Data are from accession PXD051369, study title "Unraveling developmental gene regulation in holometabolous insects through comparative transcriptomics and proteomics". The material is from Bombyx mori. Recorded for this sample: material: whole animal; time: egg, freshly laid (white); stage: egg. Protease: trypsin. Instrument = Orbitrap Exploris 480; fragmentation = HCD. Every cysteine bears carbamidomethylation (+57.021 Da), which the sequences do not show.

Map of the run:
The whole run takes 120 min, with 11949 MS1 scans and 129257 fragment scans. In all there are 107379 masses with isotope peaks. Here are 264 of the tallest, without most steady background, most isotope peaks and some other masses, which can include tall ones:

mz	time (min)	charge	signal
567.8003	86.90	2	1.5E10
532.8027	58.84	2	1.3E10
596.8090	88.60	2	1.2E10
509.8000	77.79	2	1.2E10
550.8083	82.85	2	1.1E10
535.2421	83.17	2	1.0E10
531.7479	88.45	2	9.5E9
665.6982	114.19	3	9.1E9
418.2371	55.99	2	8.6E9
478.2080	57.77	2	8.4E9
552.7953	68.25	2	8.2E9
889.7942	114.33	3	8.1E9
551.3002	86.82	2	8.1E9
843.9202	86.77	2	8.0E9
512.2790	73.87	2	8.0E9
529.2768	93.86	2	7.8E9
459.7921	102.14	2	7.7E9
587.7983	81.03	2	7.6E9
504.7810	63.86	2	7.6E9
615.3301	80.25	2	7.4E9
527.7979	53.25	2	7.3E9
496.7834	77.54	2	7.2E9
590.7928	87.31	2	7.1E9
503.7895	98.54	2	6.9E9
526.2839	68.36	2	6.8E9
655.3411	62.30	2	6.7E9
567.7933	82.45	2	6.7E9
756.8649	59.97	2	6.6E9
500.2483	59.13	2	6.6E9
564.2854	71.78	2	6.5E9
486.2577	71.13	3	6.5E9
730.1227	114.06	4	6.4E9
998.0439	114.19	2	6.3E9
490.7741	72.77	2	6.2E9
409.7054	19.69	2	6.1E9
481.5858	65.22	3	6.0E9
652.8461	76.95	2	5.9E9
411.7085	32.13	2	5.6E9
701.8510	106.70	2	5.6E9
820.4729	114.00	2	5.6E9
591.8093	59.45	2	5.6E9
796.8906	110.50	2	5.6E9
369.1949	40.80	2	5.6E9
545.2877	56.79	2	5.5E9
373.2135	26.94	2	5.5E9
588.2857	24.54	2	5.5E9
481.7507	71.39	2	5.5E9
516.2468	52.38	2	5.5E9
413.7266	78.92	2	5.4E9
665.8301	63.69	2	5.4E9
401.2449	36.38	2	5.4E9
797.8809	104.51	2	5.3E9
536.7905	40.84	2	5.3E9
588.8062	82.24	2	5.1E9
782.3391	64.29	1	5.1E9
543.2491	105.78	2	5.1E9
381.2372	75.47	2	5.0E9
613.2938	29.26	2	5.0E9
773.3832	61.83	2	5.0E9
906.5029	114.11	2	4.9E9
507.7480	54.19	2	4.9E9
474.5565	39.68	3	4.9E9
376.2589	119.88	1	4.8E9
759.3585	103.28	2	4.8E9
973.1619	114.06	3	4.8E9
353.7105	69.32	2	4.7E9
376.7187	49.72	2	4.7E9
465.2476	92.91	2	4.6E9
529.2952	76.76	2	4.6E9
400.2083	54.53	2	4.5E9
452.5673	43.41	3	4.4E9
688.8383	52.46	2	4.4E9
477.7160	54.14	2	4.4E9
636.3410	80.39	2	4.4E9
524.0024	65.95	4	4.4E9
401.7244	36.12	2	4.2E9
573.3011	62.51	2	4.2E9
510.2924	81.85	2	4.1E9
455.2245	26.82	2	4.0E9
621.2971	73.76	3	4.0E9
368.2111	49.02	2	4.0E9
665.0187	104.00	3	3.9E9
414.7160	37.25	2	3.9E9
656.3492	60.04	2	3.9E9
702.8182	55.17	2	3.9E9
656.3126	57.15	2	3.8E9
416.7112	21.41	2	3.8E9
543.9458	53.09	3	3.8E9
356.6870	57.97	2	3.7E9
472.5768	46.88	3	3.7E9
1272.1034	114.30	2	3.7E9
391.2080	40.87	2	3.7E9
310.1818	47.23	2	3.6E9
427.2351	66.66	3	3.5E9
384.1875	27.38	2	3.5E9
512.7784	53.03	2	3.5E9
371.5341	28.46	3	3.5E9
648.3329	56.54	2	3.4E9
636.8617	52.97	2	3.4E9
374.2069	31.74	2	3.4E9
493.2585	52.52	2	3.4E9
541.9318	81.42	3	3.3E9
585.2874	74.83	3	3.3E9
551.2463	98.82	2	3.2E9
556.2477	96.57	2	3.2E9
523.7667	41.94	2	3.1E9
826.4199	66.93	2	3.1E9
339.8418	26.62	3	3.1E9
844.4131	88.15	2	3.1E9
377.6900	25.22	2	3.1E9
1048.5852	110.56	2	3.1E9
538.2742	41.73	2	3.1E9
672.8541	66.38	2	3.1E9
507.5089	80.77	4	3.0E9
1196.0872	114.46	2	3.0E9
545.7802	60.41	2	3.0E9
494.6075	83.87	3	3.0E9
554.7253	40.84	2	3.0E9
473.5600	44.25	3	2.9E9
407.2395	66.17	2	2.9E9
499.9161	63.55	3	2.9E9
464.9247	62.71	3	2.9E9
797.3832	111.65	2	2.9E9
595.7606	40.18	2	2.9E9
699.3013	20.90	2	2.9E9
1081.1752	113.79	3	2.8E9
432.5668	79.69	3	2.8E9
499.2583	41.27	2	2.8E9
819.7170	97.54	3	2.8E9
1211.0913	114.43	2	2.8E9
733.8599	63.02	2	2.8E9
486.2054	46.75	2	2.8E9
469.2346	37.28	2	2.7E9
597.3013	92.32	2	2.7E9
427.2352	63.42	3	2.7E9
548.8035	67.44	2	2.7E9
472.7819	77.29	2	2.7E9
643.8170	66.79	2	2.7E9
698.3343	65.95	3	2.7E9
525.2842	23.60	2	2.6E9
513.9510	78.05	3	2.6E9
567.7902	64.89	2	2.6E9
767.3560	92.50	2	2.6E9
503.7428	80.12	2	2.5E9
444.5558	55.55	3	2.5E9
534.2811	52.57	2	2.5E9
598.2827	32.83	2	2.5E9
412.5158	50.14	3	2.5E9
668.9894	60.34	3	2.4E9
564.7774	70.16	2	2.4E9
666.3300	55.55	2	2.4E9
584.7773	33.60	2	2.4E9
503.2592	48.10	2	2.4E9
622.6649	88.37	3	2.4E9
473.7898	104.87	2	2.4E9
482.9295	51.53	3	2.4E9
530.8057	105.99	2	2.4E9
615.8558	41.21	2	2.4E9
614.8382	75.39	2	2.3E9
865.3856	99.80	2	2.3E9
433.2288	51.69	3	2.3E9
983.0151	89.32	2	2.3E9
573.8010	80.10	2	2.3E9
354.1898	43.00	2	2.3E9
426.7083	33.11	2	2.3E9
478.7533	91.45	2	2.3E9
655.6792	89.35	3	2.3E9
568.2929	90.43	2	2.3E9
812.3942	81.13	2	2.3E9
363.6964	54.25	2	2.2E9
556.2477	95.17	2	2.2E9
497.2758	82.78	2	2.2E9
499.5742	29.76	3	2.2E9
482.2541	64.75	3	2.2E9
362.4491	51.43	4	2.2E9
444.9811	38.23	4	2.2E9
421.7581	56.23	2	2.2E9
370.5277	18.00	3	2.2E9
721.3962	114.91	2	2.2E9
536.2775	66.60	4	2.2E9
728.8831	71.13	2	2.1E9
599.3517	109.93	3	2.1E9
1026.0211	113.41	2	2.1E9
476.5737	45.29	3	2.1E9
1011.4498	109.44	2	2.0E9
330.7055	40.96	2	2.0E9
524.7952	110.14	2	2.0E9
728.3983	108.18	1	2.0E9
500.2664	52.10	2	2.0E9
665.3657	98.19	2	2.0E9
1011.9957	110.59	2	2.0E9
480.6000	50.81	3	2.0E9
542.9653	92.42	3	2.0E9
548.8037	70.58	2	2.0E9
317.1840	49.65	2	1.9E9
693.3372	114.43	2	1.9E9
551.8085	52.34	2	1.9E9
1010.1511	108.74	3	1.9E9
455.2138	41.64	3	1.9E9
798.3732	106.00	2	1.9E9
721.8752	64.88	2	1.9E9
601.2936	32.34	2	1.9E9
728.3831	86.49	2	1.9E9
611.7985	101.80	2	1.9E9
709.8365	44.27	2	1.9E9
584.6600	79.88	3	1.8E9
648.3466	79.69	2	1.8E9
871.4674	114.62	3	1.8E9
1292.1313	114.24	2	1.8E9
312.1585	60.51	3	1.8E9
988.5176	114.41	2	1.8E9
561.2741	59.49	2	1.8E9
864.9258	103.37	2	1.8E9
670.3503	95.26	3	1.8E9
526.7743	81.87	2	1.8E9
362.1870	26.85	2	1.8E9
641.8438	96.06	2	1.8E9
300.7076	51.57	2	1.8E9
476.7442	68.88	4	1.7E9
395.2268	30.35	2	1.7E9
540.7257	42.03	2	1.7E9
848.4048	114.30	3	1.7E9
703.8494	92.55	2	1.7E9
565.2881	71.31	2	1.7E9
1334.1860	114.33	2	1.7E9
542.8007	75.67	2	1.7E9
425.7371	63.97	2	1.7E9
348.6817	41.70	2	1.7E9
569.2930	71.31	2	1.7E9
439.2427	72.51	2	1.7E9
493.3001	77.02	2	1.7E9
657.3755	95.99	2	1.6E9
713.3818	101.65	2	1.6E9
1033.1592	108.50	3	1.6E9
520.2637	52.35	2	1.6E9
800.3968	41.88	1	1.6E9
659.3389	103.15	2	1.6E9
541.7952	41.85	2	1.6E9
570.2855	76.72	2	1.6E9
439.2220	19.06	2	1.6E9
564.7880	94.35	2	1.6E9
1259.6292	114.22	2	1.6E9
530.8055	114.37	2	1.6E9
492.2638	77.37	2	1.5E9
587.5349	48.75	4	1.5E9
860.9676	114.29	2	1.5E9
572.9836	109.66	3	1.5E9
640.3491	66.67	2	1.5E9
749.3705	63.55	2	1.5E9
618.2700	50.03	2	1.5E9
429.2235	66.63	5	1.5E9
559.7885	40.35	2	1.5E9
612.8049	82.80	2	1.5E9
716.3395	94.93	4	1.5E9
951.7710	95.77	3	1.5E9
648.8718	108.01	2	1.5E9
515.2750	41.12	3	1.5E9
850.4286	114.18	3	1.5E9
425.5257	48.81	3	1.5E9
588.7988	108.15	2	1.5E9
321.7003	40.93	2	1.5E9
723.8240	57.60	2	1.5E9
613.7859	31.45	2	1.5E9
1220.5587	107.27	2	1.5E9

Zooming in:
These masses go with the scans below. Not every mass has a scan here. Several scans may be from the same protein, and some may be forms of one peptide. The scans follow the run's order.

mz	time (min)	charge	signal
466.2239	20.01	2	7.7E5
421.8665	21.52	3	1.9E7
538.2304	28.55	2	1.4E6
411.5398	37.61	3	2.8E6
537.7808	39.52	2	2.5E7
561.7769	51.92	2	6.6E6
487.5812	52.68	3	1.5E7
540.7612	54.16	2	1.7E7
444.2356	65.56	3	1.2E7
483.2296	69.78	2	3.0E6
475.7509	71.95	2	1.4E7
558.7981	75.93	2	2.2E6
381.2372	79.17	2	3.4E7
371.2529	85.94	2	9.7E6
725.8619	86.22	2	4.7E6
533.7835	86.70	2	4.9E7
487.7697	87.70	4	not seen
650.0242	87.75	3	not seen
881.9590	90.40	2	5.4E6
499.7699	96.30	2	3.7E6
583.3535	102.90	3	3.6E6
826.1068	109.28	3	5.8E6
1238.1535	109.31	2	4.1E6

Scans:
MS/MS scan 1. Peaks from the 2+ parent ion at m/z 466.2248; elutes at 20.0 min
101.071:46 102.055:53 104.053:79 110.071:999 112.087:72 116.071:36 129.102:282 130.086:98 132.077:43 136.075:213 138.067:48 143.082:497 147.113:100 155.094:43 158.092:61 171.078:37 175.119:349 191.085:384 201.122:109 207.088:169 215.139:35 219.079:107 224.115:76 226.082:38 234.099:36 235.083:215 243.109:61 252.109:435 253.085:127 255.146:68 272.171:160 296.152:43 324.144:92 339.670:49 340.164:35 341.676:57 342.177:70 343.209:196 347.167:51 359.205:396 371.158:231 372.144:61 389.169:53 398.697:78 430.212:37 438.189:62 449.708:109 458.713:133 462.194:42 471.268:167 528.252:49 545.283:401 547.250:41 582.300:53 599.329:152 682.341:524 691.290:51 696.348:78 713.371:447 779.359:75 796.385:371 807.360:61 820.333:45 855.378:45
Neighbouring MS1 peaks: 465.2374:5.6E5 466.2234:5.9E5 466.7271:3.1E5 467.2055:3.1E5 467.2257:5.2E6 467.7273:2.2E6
Fragment ions: 175.119 is y1 +R, 272.171 is y2 +P, 343.209 is y3 +A, 471.268 is y4 +Q, 599.329 is y5 +Q, 713.371 is y6 +N, 219.079 is b2 +SM, 158.092 is y1-NH3, 255.146 is y2-NH3, 582.300 is y5-NH3, 696.348 is y6-NH3, 191.085 is a2, 101.071 is immonium Q, 104.053 is immonium M, 112.087 is immonium R-NH3
First choice: SMNQQAPR
Confidence in the match: near certain
Source protein: RNA helicase (A0A8R1WKE7)

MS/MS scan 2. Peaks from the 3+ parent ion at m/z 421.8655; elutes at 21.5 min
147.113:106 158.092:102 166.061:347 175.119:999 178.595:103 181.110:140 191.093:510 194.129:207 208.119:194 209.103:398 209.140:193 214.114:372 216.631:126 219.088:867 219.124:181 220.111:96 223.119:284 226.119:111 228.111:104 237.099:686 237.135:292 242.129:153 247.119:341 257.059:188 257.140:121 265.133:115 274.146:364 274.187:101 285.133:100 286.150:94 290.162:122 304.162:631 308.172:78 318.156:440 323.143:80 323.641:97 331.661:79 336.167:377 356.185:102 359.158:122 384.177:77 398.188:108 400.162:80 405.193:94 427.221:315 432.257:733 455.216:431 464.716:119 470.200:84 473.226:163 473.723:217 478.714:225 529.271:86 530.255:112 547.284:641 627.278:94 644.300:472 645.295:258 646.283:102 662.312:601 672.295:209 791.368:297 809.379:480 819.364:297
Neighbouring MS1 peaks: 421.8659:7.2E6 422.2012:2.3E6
Fragment ions: 175.119 is y1 +R, 304.162 is y2 +E, 274.146 is y4++ +SR, 662.312 is y5 +D, 331.661 is y5++, 791.368 is y6 +E, 473.226 is b4, 359.158 is b6++ +ED, 158.092 is y1-NH3, 286.150 is y2-H2O, 644.300 is y5-H2O, 645.295 is y5-NH3, 455.216 is b4-H2O, 228.111 is b4-H2O++
First choice: GVCREDSRER
Confidence in the match: very likely
Source protein: Disheveled-associated activator of morphogenesis 1 (A0A8R2C760)

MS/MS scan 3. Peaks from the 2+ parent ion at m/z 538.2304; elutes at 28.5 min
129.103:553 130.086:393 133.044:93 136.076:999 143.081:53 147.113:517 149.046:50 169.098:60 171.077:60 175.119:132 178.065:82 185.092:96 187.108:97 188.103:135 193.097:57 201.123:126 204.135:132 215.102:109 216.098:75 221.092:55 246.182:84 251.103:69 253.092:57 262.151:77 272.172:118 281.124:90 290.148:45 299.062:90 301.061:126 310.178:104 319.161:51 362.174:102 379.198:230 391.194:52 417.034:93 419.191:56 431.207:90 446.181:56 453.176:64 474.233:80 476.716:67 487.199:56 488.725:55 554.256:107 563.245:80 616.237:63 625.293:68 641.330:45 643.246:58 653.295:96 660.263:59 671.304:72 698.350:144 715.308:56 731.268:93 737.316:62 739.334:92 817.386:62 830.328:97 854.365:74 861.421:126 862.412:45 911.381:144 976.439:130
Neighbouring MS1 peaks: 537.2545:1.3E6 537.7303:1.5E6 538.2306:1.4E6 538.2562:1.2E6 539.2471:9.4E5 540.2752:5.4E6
Fragment ions: 175.119 is y1 +R, 262.151 is y2 +S, 391.194 is y3 +E, 554.256 is y4 +Y, 625.293 is y5 +A, 739.334 is y6 +N, 854.365 is y7 +D, 911.381 is y8 +G, 221.092 is b2 +YG, 193.097 is a2, 136.076 is immonium Y
First choice: YGDNAYESR isolated at M+1
Confidence in the match: near certain
Source protein: Metalloendopeptidase (A0A8R2QTP8)

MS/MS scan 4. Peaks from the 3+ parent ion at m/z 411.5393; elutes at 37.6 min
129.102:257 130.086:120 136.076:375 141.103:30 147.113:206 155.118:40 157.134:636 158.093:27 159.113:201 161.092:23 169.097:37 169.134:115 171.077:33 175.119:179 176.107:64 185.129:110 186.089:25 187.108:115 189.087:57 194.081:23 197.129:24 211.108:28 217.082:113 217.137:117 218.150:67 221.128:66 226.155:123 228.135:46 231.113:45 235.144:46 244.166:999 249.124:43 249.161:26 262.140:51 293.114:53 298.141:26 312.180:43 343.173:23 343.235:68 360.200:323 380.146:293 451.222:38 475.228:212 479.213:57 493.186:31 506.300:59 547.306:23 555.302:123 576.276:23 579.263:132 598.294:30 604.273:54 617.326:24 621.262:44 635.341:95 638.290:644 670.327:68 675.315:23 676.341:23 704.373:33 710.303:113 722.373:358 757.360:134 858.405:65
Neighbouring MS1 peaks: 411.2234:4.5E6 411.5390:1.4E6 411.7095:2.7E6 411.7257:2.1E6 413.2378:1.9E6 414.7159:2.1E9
Fragment ions: 175.119 is y1 +R, 312.180 is y2 +H, 555.302 is y5 +GSV, 670.327 is y6 +D, 757.360 is y7 +S, 858.405 is y8 +T, 228.135 is b2 +VQ, 158.093 is y1-NH3, 211.108 is b2-NH3
First choice: VQFTSDGSVHR
Confidence in the match: very likely
Source protein: Metalloendopeptidase (A0A8R2QTP8)
Likely co-fragmented peptide: VSEYVPK (2+), giving 147.113 is y1, 187.108 is b2, 244.166 is y2, 343.235 is y3, 479.213 is b4, 506.300 is y4, 635.341 is y5, 722.373 is y6

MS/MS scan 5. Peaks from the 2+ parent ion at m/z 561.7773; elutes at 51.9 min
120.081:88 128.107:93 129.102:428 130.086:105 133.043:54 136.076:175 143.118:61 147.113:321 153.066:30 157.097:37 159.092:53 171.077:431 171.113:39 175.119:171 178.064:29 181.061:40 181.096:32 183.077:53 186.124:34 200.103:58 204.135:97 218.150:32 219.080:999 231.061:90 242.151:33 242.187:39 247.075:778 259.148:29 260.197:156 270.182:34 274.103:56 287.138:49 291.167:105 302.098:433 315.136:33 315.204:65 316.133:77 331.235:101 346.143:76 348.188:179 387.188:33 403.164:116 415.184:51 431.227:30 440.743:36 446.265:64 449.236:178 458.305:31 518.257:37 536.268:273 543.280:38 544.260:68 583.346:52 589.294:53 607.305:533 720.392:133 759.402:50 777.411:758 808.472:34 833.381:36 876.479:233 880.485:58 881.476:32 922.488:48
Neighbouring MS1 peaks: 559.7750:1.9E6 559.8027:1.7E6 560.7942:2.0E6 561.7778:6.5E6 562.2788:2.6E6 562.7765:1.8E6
Fragment ions: 147.113 is y1 +K, 204.135 is y2 +G, 291.167 is y3 +S, 348.188 is y4 +G, 449.236 is y5 +T, 536.268 is y6 +S, 607.305 is y7 +A, 720.392 is y8 +I, 777.411 is y9 +G, 876.479 is y10 +V, 247.075 is b2 +DM, 346.143 is b3 +V, 403.164 is b4 +G, 129.102 is y1-H2O, 130.086 is y1-NH3, 186.124 is y2-H2O, 431.227 is y5-H2O, 518.257 is y6-H2O, 589.294 is y7-H2O, 759.402 is y9-H2O, 219.080 is a2, 143.118 is internal GI-CO, 157.097 is internal VG, 171.113 is internal GI, 242.151 is internal GIA, 270.182 is internal VGI
First choice: DMVGIASTGSGK
Confidence in the match: near certain
Source protein: RNA helicase (A0A8R1WKE7)

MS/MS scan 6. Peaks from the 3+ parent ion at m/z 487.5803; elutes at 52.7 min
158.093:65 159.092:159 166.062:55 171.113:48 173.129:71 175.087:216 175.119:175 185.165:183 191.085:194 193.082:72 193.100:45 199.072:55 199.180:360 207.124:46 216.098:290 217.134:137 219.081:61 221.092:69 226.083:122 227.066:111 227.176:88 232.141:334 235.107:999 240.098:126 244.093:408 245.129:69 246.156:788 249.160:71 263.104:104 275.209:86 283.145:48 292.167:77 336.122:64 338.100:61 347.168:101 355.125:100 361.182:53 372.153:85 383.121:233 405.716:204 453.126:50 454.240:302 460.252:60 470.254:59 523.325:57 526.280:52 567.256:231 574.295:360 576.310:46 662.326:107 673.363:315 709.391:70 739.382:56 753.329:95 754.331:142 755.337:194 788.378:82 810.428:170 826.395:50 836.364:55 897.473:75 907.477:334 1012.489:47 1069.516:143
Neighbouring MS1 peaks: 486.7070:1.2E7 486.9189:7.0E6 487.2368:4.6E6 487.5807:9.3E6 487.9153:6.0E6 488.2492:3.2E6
Fragment ions: 175.119 is y1 +R, 246.156 is y2 +A, 361.182 is y3 +D, 460.252 is y4 +V, 574.295 is y5 +N, 673.363 is y6 +V, 810.428 is y7 +H, 405.716 is y7++, 907.477 is y8 +P, 454.240 is y8++, 263.104 is b2 +DF, 788.378 is b6, 158.093 is y1-NH3, 235.107 is a2, 292.167 is internal YK, 526.280 is internal YKPH, 662.326 is internal PHVNVD
First choice: DFYKPHVNVDAR
Confidence in the match: near certain
Source protein: RNA helicase (A0A8R1WKE7)

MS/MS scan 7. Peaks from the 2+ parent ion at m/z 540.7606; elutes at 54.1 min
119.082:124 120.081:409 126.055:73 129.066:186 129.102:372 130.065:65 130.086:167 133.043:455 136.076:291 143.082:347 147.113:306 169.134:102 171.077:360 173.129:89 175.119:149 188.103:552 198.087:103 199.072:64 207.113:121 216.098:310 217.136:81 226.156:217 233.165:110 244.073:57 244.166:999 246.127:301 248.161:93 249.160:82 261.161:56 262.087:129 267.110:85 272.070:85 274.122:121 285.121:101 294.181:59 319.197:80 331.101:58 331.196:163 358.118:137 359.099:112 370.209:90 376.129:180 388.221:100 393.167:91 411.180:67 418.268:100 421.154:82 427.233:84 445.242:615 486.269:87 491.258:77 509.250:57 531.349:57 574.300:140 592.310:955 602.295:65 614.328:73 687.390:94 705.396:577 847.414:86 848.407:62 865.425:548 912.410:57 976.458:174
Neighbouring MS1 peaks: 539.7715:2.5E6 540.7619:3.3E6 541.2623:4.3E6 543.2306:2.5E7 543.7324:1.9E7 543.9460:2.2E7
Fragment ions: 147.113 is y1 +K, 244.166 is y2 +P, 331.196 is y3 +S, 388.221 is y4 +G, 445.242 is y5 +G, 592.310 is y6 +F, 705.396 is y7 +L, 865.425 is y8 +C, 216.098 is b2 +NT, 376.129 is b3 +C, 129.102 is y1-H2O, 130.086 is y1-NH3, 226.156 is y2-H2O, 370.209 is y4-H2O, 427.233 is y5-H2O, 574.300 is y6-H2O, 687.390 is y7-H2O, 847.414 is y8-H2O, 848.407 is y8-NH3, 198.087 is b2-H2O, 199.072 is b2-NH3, 358.118 is b3-H2O, 359.099 is b3-NH3, 188.103 is a2, 233.165 is internal LF-CO, 246.127 is internal CL-CO, 261.161 is internal LF, 262.087 is internal TC, 274.122 is internal CL, 120.081 is immonium F, 133.043 is immonium C(cam)
First choice: NTCLFGGSPK
Confidence in the match: near certain
Source protein: RNA helicase (A0A8R1WKE7)

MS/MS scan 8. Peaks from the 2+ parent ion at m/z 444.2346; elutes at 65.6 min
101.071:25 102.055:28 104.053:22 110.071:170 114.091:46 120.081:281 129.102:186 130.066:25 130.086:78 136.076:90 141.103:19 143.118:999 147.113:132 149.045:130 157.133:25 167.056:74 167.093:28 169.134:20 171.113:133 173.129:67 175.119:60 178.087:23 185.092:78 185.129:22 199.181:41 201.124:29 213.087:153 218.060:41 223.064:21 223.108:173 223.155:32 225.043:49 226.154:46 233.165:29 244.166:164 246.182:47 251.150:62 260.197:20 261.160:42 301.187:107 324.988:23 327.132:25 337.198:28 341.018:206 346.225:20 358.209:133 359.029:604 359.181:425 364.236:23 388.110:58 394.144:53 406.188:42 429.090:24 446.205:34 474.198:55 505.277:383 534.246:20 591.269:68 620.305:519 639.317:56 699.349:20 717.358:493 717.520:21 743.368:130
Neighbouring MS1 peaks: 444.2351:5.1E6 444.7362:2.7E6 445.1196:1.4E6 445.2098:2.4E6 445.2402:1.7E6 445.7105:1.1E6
Fragment ions: 147.113 is y1 +K, 244.166 is y2 +P, 301.187 is y3 +G, 358.209 is y4 +G, 505.277 is y5 +F, 620.305 is y6 +D, 717.358 is y7 +P, 359.181 is y7++, 171.113 is b2 +GL, 129.102 is y1-H2O, 130.086 is y1-NH3, 226.154 is y2-H2O, 699.349 is y7-H2O, 143.118 is a2, 185.092 is internal PD-CO, 213.087 is internal PD, 474.198 is internal PDFGG, 120.081 is immonium F
First choice: GLPDFGGPK
Confidence in the match: near certain
Source protein: RNA helicase (A0A8R1WKE7)

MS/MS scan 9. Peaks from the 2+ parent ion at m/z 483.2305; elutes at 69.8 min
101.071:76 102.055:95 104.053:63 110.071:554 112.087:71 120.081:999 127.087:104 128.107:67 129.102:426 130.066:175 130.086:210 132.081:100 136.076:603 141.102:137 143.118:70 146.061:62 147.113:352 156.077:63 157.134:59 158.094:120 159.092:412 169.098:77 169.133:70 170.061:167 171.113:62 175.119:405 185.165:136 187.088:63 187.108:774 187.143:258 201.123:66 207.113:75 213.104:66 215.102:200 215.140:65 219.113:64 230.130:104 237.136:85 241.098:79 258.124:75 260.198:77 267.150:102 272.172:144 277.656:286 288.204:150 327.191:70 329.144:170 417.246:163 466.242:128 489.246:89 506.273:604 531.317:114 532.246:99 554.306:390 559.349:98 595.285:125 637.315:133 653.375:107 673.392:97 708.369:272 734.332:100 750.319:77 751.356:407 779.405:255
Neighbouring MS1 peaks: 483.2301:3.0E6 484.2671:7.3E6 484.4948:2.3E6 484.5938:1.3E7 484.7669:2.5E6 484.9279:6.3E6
Fragment ions: 175.119 is y1 +R, 506.273 is y4 +PSF, 637.315 is y5 +M, 751.356 is y6 +N, 215.102 is b2 +DV, 329.144 is b3 +N, 158.094 is y1-NH3, 489.246 is y4-NH3, 734.332 is y6-NH3, 187.108 is a2, 104.053 is immonium M, 112.087 is immonium R-NH3, 120.081 is immonium F
First choice: DVNMPSFR
Confidence in the match: near certain
Source protein: RNA helicase (100101216, A5JPM0)

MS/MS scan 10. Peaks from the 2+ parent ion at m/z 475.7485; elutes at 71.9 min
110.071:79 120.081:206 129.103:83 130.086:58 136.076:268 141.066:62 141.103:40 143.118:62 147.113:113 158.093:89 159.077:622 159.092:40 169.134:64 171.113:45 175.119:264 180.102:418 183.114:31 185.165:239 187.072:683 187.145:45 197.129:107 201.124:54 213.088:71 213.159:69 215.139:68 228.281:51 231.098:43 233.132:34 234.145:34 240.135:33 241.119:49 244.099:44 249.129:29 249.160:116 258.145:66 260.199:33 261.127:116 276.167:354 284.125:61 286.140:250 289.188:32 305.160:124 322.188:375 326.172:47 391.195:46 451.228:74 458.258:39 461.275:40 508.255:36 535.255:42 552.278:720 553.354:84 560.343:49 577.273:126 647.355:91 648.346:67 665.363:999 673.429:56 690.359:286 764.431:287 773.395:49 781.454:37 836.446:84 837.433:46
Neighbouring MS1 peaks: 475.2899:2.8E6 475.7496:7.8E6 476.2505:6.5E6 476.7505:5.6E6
Fragment ions: 175.119 is y1 +R, 322.188 is y2 +F, 451.228 is y3 +E, 552.278 is y4 +T, 665.363 is y5 +L, 764.431 is y6 +V, 187.072 is b2 +DA, 286.140 is b3 +V, 158.093 is y1-NH3, 305.160 is y2-NH3, 535.255 is y4-NH3, 647.355 is y5-H2O, 159.077 is a2, 258.145 is a3, 143.118 is internal AV-CO, 171.113 is internal AV, 185.165 is internal VL-CO, 187.145 is internal LT-CO, 197.129 is internal LT-H2O, 213.088 is internal TE-H2O, 213.159 is internal VL, 215.139 is internal LT, 231.098 is internal TE, 120.081 is immonium F
First choice: DAVLTEFR
Confidence in the match: very likely
Source protein: RNA helicase (A0A8R1WKE7)

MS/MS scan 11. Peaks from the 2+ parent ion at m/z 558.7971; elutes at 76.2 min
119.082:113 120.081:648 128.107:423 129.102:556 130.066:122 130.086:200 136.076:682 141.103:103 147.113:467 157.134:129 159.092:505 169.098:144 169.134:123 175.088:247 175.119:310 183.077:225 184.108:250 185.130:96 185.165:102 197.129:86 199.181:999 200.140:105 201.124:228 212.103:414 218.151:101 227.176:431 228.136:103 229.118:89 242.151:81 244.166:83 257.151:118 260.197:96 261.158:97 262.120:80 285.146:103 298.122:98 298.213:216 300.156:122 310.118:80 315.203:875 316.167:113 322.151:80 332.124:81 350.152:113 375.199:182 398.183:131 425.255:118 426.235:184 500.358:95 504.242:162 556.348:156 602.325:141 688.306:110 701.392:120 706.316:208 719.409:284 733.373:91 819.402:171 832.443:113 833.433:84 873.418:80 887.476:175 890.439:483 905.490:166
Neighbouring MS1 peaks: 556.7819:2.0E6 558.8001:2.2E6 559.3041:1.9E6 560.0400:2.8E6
Fragment ions: 175.119 is y1 +R, 602.325 is y5, 701.392 is y6 +V, 887.476 is y7 +W, 229.118 is b2 +VE, 201.124 is a2, 159.092 is immonium W
First choice: VEWVDNVVR isolated at M+1
Confidence in the match: likely
Source protein: RNA helicase (100101216, A5JPM0), if the peptide is right

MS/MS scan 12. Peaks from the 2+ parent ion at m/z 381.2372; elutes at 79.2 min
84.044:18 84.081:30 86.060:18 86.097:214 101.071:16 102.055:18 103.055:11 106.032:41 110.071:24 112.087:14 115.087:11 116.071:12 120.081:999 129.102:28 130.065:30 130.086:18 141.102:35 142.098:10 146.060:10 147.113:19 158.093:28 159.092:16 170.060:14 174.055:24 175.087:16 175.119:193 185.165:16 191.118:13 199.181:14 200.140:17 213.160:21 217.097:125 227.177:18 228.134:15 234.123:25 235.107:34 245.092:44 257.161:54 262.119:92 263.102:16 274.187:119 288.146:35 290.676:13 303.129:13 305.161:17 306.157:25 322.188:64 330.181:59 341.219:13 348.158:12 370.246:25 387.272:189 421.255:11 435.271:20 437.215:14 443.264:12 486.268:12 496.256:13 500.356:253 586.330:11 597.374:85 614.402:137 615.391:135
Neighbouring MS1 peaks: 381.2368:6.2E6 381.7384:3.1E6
Fragment ions: -
First choice: no peptide assigned

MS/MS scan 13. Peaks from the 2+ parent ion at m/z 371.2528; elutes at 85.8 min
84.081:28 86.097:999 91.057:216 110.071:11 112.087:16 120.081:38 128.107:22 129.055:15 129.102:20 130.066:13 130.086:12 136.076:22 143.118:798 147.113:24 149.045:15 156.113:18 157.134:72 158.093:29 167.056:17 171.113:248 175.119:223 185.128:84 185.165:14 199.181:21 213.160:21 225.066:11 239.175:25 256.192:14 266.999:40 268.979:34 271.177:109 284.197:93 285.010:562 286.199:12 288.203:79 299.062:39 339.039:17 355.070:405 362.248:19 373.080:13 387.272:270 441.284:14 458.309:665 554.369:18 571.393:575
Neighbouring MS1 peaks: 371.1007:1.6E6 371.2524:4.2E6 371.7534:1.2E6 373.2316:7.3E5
Fragment ions: 175.119 is y1 +R, 288.203 is y2 +L, 387.272 is y3 +V, 458.309 is y4 +A, 571.393 is y5 +L, 286.199 is y5++, 171.113 is b2 +GL, 284.197 is b3 +L, 158.093 is y1-NH3, 271.177 is y2-NH3, 441.284 is y4-NH3, 554.369 is y5-NH3, 143.118 is a2, 362.248 is prec-H2O++, 157.134 is internal LA-CO, 185.128 is internal LA, 185.165 is internal VL-CO, 213.160 is internal VL, 86.097 is immonium L/I, 112.087 is immonium R-NH3
First choice: GLLAVLR
Confidence in the match: toss-up
Competing matches: GLLAVIR (long shot)
Source protein: RNA helicase (A0A8R1WKE7), if the peptide is right

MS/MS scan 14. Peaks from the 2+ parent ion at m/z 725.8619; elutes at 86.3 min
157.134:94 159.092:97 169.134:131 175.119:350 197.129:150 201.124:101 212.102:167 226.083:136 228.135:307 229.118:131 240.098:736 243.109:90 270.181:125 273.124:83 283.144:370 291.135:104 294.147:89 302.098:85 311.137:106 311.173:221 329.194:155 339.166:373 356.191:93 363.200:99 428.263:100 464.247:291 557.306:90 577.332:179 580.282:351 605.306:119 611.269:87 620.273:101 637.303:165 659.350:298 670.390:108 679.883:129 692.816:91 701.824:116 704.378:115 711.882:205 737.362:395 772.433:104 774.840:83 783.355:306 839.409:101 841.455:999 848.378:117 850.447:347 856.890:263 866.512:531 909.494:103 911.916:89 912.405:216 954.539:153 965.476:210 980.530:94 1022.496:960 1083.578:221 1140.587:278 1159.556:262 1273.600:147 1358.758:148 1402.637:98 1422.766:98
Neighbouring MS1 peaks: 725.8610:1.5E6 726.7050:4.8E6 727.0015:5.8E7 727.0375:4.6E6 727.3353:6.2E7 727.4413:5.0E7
Fragment ions: 175.119 is y1 +R, 329.194 is y3 +PG, 428.263 is y4 +V, 557.306 is y5 +E, 670.390 is y6 +I, 866.512 is y8 +PV, 1140.587 is y11 +GGC, 311.137 is b2 +YF, 283.144 is a2
First choice: YFGGCPVIEVPGR
Confidence in the match: near certain
Source protein: RNA helicase (100101216, A5JPM0)

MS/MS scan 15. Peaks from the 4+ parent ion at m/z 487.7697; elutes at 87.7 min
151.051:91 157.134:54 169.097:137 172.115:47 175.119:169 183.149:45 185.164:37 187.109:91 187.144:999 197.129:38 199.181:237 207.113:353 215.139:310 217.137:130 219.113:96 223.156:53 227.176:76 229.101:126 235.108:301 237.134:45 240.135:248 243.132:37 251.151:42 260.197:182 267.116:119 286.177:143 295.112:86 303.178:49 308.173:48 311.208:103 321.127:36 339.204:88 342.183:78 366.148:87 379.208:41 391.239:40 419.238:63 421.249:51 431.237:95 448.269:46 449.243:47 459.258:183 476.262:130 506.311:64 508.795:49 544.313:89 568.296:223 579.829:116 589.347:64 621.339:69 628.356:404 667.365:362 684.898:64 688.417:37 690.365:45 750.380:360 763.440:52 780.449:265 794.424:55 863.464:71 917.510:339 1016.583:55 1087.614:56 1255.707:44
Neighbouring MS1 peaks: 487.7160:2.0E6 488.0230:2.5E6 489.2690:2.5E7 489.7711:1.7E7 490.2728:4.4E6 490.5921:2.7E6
Fragment ions: 175.119 is y1 +R, 303.178 is y2 +Q, 431.237 is y3 +Q, 568.296 is y4 +H, 667.365 is y5 +V, 780.449 is y6 +I, 917.510 is y7 +H, 459.258 is y7++, 1016.583 is y8 +V, 508.795 is y8++, 1087.614 is y9 +A, 544.313 is y9++, 579.829 is y10++ +A, 1255.707 is y11 +P, 628.356 is y11++, 419.238 is y11+++, 684.898 is y12++ +L, 215.139 is b2 +TL, 286.177 is b3 +A, 449.243 is b4 +Y, 197.129 is b2-H2O, 187.144 is a2, 421.249 is a4, 169.097 is internal PA, 207.113 is internal AY-CO, 223.156 is internal HI-CO, 235.108 is internal AY, 237.134 is internal VH, 240.135 is internal PAA, 251.151 is internal HI, 267.116 is internal YM-CO, 295.112 is internal YM, 308.173 is internal AVH, 339.204 is internal PAAV, 342.183 is internal MLP, 366.148 is internal AYM, 379.208 is internal AAVH, 476.262 is internal PAAVH, 589.347 is internal PAAVHI
First choice: TLAYMLPAAVHIVHQQR
Confidence in the match: near certain
Source protein: RNA helicase (A0A8R1WKE7)

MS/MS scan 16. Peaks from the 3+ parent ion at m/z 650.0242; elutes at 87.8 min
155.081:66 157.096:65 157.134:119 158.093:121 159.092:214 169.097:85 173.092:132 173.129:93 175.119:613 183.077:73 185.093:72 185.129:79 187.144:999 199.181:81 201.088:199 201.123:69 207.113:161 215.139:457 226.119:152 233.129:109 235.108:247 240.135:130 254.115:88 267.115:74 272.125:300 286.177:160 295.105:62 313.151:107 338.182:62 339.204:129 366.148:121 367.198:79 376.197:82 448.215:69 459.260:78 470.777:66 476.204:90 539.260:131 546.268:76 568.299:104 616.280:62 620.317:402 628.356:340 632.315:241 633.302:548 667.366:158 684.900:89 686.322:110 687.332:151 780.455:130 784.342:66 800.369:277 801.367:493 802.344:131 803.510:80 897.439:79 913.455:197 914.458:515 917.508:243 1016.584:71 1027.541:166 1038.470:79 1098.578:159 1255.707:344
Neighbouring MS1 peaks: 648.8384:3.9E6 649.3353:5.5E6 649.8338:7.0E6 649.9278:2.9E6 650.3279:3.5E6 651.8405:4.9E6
The same neutral mass as scan 15, at another charge and at about the same time. Shared peaks include that scan's y5, y6, y7, y7++, y8, y11, y11++ and y12++.
Fragment ions: 175.119 is y1 +R, 568.299 is y4 +HQQ, 667.366 is y5 +V, 780.455 is y6 +I, 917.508 is y7 +H, 459.260 is y7++, 1016.584 is y8 +V, 1255.707 is y11 +PAA, 628.356 is y11++, 684.900 is y12++ +L, 215.139 is b2 +TL, 286.177 is b3 +A, 158.093 is y1-NH3, 187.144 is a2, 240.135 is internal PAA, 339.204 is internal PAAV, 366.148 is internal AYM
First choice: TLAYMLPAAVHIVHQQR
Confidence in the match: near certain
Source protein: RNA helicase (A0A8R1WKE7)
Likely co-fragmented peptide: EAALLNFYSNR (2+), giving 201.088 is b2, 272.125 is b3, 376.197 is y3, 539.260 is y4, 800.369 is y6, 913.455 is y7

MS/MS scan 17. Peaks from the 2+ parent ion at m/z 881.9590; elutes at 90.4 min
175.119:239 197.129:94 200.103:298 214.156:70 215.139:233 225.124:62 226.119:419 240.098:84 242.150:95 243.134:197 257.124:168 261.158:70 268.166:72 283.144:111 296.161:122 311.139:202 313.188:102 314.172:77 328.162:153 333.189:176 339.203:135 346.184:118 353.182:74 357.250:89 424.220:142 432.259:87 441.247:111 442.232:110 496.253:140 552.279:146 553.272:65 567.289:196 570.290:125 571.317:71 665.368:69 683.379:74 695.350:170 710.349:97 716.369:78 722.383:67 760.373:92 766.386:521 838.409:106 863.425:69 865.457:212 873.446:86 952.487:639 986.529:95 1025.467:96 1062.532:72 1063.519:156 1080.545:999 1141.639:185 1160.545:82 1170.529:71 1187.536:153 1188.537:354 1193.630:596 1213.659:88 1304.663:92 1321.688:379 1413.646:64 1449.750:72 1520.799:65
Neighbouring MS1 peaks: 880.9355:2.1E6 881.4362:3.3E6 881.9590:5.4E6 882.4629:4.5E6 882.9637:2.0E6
Fragment ions: 175.119 is y1 +R, 333.189 is y3 +SA, 496.253 is y4 +Y, 567.289 is y5 +A, 695.350 is y6 +Q, 766.386 is y7 +A, 865.457 is y8 +V, 952.487 is y9 +S, 1080.545 is y10 +Q, 1193.630 is y11 +I, 1321.688 is y12 +Q, 1449.750 is y13 +Q, 1520.799 is y14 +A, 243.134 is b2 +EL, 314.172 is b3 +A, 442.232 is b4 +Q, 570.290 is b5 +Q, 683.379 is b6 +I, 1062.532 is y10-H2O, 1063.519 is y10-NH3, 1304.663 is y12-NH3, 716.369 is y13-H2O++, 225.124 is b2-H2O, 296.161 is b3-H2O, 424.220 is b4-H2O, 552.279 is b5-H2O, 665.368 is b6-H2O, 215.139 is a2, 873.446 is prec-NH3++, 200.103 is internal AQ, 214.156 is internal QI-CO, 242.150 is internal QI, 257.124 is internal QQ, 313.188 is internal LAQ, 328.162 is internal AQQ, 441.247 is internal LAQQ
First choice: ELAQQIQSVAQAYSAR
Confidence in the match: near certain
Source protein: RNA helicase (A0A8R1WKE7)

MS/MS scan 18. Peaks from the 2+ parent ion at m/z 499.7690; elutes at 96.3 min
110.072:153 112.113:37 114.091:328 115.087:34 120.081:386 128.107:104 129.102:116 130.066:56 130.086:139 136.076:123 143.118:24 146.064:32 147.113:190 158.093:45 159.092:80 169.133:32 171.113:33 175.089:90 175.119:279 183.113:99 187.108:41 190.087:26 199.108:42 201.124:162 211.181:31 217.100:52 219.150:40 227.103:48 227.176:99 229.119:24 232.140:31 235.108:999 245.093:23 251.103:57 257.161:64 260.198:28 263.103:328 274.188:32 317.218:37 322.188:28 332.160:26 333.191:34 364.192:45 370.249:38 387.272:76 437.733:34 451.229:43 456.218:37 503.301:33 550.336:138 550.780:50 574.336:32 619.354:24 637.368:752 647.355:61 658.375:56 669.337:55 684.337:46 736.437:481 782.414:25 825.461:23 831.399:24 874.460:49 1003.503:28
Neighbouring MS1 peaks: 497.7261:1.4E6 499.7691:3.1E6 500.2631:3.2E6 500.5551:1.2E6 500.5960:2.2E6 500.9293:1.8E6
Fragment ions: 175.119 is y1 +R, 274.188 is y2 +V, 387.272 is y3 +L, 550.336 is y4 +Y, 637.368 is y5 +S, 736.437 is y6 +V, 263.103 is b2 +DF, 158.093 is y1-NH3, 257.161 is y2-NH3, 370.249 is y3-NH3, 619.354 is y5-H2O, 245.093 is b2-H2O, 235.108 is a2, 187.108 is internal VS, 251.103 is internal SY, 120.081 is immonium F, 136.076 is immonium Y
First choice: DFVSYLVR
Confidence in the match: near certain
Source protein: RNA helicase (100101216, A5JPM0)

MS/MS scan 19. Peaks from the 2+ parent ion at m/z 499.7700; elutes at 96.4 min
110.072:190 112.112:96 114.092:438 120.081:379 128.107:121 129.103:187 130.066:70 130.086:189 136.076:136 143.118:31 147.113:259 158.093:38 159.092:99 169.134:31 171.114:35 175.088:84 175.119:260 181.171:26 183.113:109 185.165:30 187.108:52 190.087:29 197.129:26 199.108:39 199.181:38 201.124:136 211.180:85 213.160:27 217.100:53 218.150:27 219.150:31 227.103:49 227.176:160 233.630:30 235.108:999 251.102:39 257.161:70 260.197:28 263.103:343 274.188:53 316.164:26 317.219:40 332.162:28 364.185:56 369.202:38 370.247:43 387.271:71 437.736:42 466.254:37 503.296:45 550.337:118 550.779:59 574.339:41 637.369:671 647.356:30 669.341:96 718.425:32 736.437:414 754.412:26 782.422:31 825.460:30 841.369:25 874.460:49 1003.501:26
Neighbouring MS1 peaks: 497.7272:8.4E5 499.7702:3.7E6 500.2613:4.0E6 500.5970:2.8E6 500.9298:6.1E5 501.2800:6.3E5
The same precursor as scan 18 and at about the same time. The peaks in common include scan 18's b2, y1, y2, y3, y4, y5 and y6.
Fragment ions: 175.119 is y1 +R, 274.188 is y2 +V, 387.271 is y3 +L, 550.337 is y4 +Y, 637.369 is y5 +S, 736.437 is y6 +V, 263.103 is b2 +DF, 158.093 is y1-NH3, 257.161 is y2-NH3, 370.247 is y3-NH3, 718.425 is y6-H2O, 235.108 is a2, 185.165 is internal LV-CO, 187.108 is internal VS, 213.160 is internal LV, 251.102 is internal SY, 364.185 is internal SYL, 120.081 is immonium F, 136.076 is immonium Y
First choice: DFVSYLVR
Confidence in the match: near certain
Source protein: RNA helicase (100101216, A5JPM0)

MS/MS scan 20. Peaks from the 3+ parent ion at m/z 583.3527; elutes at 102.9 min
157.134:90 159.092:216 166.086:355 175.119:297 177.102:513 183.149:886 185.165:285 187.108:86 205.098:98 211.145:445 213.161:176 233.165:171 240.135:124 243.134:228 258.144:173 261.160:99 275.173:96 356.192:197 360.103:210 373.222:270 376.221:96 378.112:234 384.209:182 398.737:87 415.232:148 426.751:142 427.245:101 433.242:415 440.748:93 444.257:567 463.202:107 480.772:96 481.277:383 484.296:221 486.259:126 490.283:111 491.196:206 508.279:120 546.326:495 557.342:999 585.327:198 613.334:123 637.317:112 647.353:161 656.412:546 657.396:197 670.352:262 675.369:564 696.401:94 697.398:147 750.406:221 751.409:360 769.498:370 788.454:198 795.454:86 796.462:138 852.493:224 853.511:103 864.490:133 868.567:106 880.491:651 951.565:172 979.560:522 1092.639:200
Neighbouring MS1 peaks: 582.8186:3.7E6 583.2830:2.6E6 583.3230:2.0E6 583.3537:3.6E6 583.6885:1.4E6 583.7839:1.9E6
Fragment ions: 175.119 is y1 +R, 373.222 is y3 +PT, 444.257 is y4 +A, 557.342 is y5 +L, 656.412 is y6 +V, 769.498 is y7 +L, 868.567 is y8 +V, 613.334 is b5, 670.352 is b6 +G, 384.209 is b7++ +P, 880.491 is b8 +I, 440.748 is b8++, 979.560 is b9 +V, 490.283 is b9++, 1092.639 is b10 +L, 356.192 is y3-NH3, 481.277 is b4-NH3, 852.493 is a8, 951.565 is a9
First choice: LLRDDGPIVLVLAPTR
Confidence in the match: near certain
Source protein: a variant or close relative of RNA helicase (A0A8R1WKE7)

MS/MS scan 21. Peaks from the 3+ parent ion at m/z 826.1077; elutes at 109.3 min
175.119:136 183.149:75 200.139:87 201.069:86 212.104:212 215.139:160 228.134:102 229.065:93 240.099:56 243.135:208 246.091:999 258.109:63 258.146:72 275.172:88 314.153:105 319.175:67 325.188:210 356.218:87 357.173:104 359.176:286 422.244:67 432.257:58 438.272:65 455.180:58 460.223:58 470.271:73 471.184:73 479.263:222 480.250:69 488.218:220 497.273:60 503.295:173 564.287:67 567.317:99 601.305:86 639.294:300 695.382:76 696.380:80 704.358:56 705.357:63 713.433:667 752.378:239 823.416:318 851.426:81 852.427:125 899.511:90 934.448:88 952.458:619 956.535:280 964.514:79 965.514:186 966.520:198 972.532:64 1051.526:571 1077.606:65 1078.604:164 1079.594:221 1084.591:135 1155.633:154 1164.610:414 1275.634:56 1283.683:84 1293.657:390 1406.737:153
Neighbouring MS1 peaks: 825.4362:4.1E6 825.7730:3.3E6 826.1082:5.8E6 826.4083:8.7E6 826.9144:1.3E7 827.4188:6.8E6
Fragment ions: 175.119 is y1 +R, 319.175 is y3 +SG, 432.257 is y4 +L, 503.295 is y5 +A, 713.433 is y7 +PI, 899.511 is y8 +W, 956.535 is y9 +G, 1084.591 is y10 +Q, 1155.633 is y11 +A, 1283.683 is y12 +Q, 258.109 is b2 +EQ, 695.382 is b6, 240.099 is b2-H2O, 258.146 is internal LSG, 325.188 is internal PNL, 356.218 is internal LIE, 438.272 is internal PNLI, 497.273 is internal PTGIQ, 567.317 is internal PNLIE, 696.380 is b6 iso1
First choice: EQPNLIEPTGIQAQGWPIALSGR isolated at M+1
Confidence in the match: near certain
Source protein: RNA helicase (A0A8R1WKE7)

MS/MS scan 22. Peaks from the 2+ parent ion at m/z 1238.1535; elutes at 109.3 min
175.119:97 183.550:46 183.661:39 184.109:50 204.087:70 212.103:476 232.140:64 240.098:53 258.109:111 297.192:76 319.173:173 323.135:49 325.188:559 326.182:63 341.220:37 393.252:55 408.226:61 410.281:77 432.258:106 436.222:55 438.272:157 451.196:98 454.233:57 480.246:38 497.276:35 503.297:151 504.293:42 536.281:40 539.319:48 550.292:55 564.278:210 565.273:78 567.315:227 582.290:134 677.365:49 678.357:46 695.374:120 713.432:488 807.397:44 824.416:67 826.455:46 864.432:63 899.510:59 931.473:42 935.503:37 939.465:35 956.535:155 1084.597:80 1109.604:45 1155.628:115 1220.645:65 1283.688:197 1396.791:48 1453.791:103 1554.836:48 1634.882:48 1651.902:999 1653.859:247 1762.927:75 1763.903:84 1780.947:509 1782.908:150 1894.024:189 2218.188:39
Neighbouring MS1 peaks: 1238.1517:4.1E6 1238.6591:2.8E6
Fragment ions: 175.119 is y1 +R, 232.140 is y2 +G, 319.173 is y3 +S, 432.258 is y4 +L, 503.297 is y5 +A, 713.432 is y7 +PI, 899.510 is y8 +W, 956.535 is y9 +G, 1084.597 is y10 +Q, 1155.628 is y11 +A, 1283.688 is y12 +Q, 1453.791 is y14 +GI, 1554.836 is y15 +T, 1651.902 is y16 +P, 826.455 is y16++, 1780.947 is y17 +E, 1894.024 is y18 +I, 2218.188 is y21 +PNL, 1109.604 is y21++, 258.109 is b2 +EQ, 582.290 is b5 +PNL, 695.374 is b6 +I, 824.416 is b7 +E, 1634.882 is y16-NH3, 1762.927 is y17-H2O, 1763.903 is y17-NH3, 240.098 is b2-H2O, 451.196 is b4-H2O, 564.278 is b5-H2O, 677.365 is b6-H2O, 807.397 is b7-NH3, 184.109 is internal PN-CO, 212.103 is internal PN, 325.188 is internal PNL, 341.220 is internal NLI, 438.272 is internal PNLI, 497.276 is internal PTGIQ, 539.319 is internal PIALSG, 567.315 is internal PNLIE
First choice: EQPNLIEPTGIQAQGWPIALSGR
Confidence in the match: near certain
Source protein: RNA helicase (A0A8R1WKE7)

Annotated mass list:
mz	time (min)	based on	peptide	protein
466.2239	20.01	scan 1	SMNQQAPR	RNA helicase (A0A8R1WKE7)
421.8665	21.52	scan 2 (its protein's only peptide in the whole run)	GVCREDSRER	Disheveled-associated activator of morphogenesis 1 (A0A8R2C760) (rests on one peptide)
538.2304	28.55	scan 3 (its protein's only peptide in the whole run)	YGDNAYESR isolated at M+1	Metalloendopeptidase (A0A8R2QTP8) (rests on one peptide)
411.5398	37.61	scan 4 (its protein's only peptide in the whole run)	VQFTSDGSVHR	Metalloendopeptidase (A0A8R2QTP8) (rests on one peptide)
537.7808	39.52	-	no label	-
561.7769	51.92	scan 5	DMVGIASTGSGK	RNA helicase (A0A8R1WKE7)
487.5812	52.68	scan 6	DFYKPHVNVDAR	RNA helicase (A0A8R1WKE7)
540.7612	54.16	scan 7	NTCLFGGSPK	RNA helicase (A0A8R1WKE7)
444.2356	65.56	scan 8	GLPDFGGPK	RNA helicase (A0A8R1WKE7)
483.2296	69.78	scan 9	DVNMPSFR	RNA helicase (A5JPM0)
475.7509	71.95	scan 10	DAVLTEFR	RNA helicase (A0A8R1WKE7)
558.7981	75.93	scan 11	VEWVDNVVR isolated at M+1 (uncertain)	RNA helicase (A5JPM0), if the peptide is right
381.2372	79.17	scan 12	no label	-
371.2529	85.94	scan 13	GLLAVLR (uncertain)	RNA helicase (A0A8R1WKE7), if the peptide is right
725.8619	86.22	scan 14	YFGGCPVIEVPGR	RNA helicase (A5JPM0)
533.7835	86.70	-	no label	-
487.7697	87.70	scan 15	TLAYMLPAAVHIVHQQR	RNA helicase (A0A8R1WKE7)
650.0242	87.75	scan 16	TLAYMLPAAVHIVHQQR	RNA helicase (A0A8R1WKE7)
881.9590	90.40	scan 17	ELAQQIQSVAQAYSAR	RNA helicase (A0A8R1WKE7)
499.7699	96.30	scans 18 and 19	DFVSYLVR	RNA helicase (A5JPM0)
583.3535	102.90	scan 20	LLRDDGPIVLVLAPTR	a variant or close relative of RNA helicase (A0A8R1WKE7)
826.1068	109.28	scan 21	EQPNLIEPTGIQAQGWPIALSGR isolated at M+1	RNA helicase (A0A8R1WKE7)
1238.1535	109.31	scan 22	EQPNLIEPTGIQAQGWPIALSGR	RNA helicase (A0A8R1WKE7)

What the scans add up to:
- Scans 1, 5, 6, 7, 8, 10, 15, 16, 17, 20, 21 and 22: 10 peptides of RNA helicase (A0A8R1WKE7) or of its close relatives. Scan 13 may belong here too.
- Scans 3 and 4: 2 peptides of Metalloendopeptidase (A0A8R2QTP8). These scans cover residues 1010-1020 and 1206-1214 of its 1349 residues.
- Scans 9, 14, 18 and 19: 3 peptides of RNA helicase (100101216, A5JPM0). These scans cover residues 63-70, 546-558 and 1159-1166 of its 1308 residues. Scan 11 may belong here too.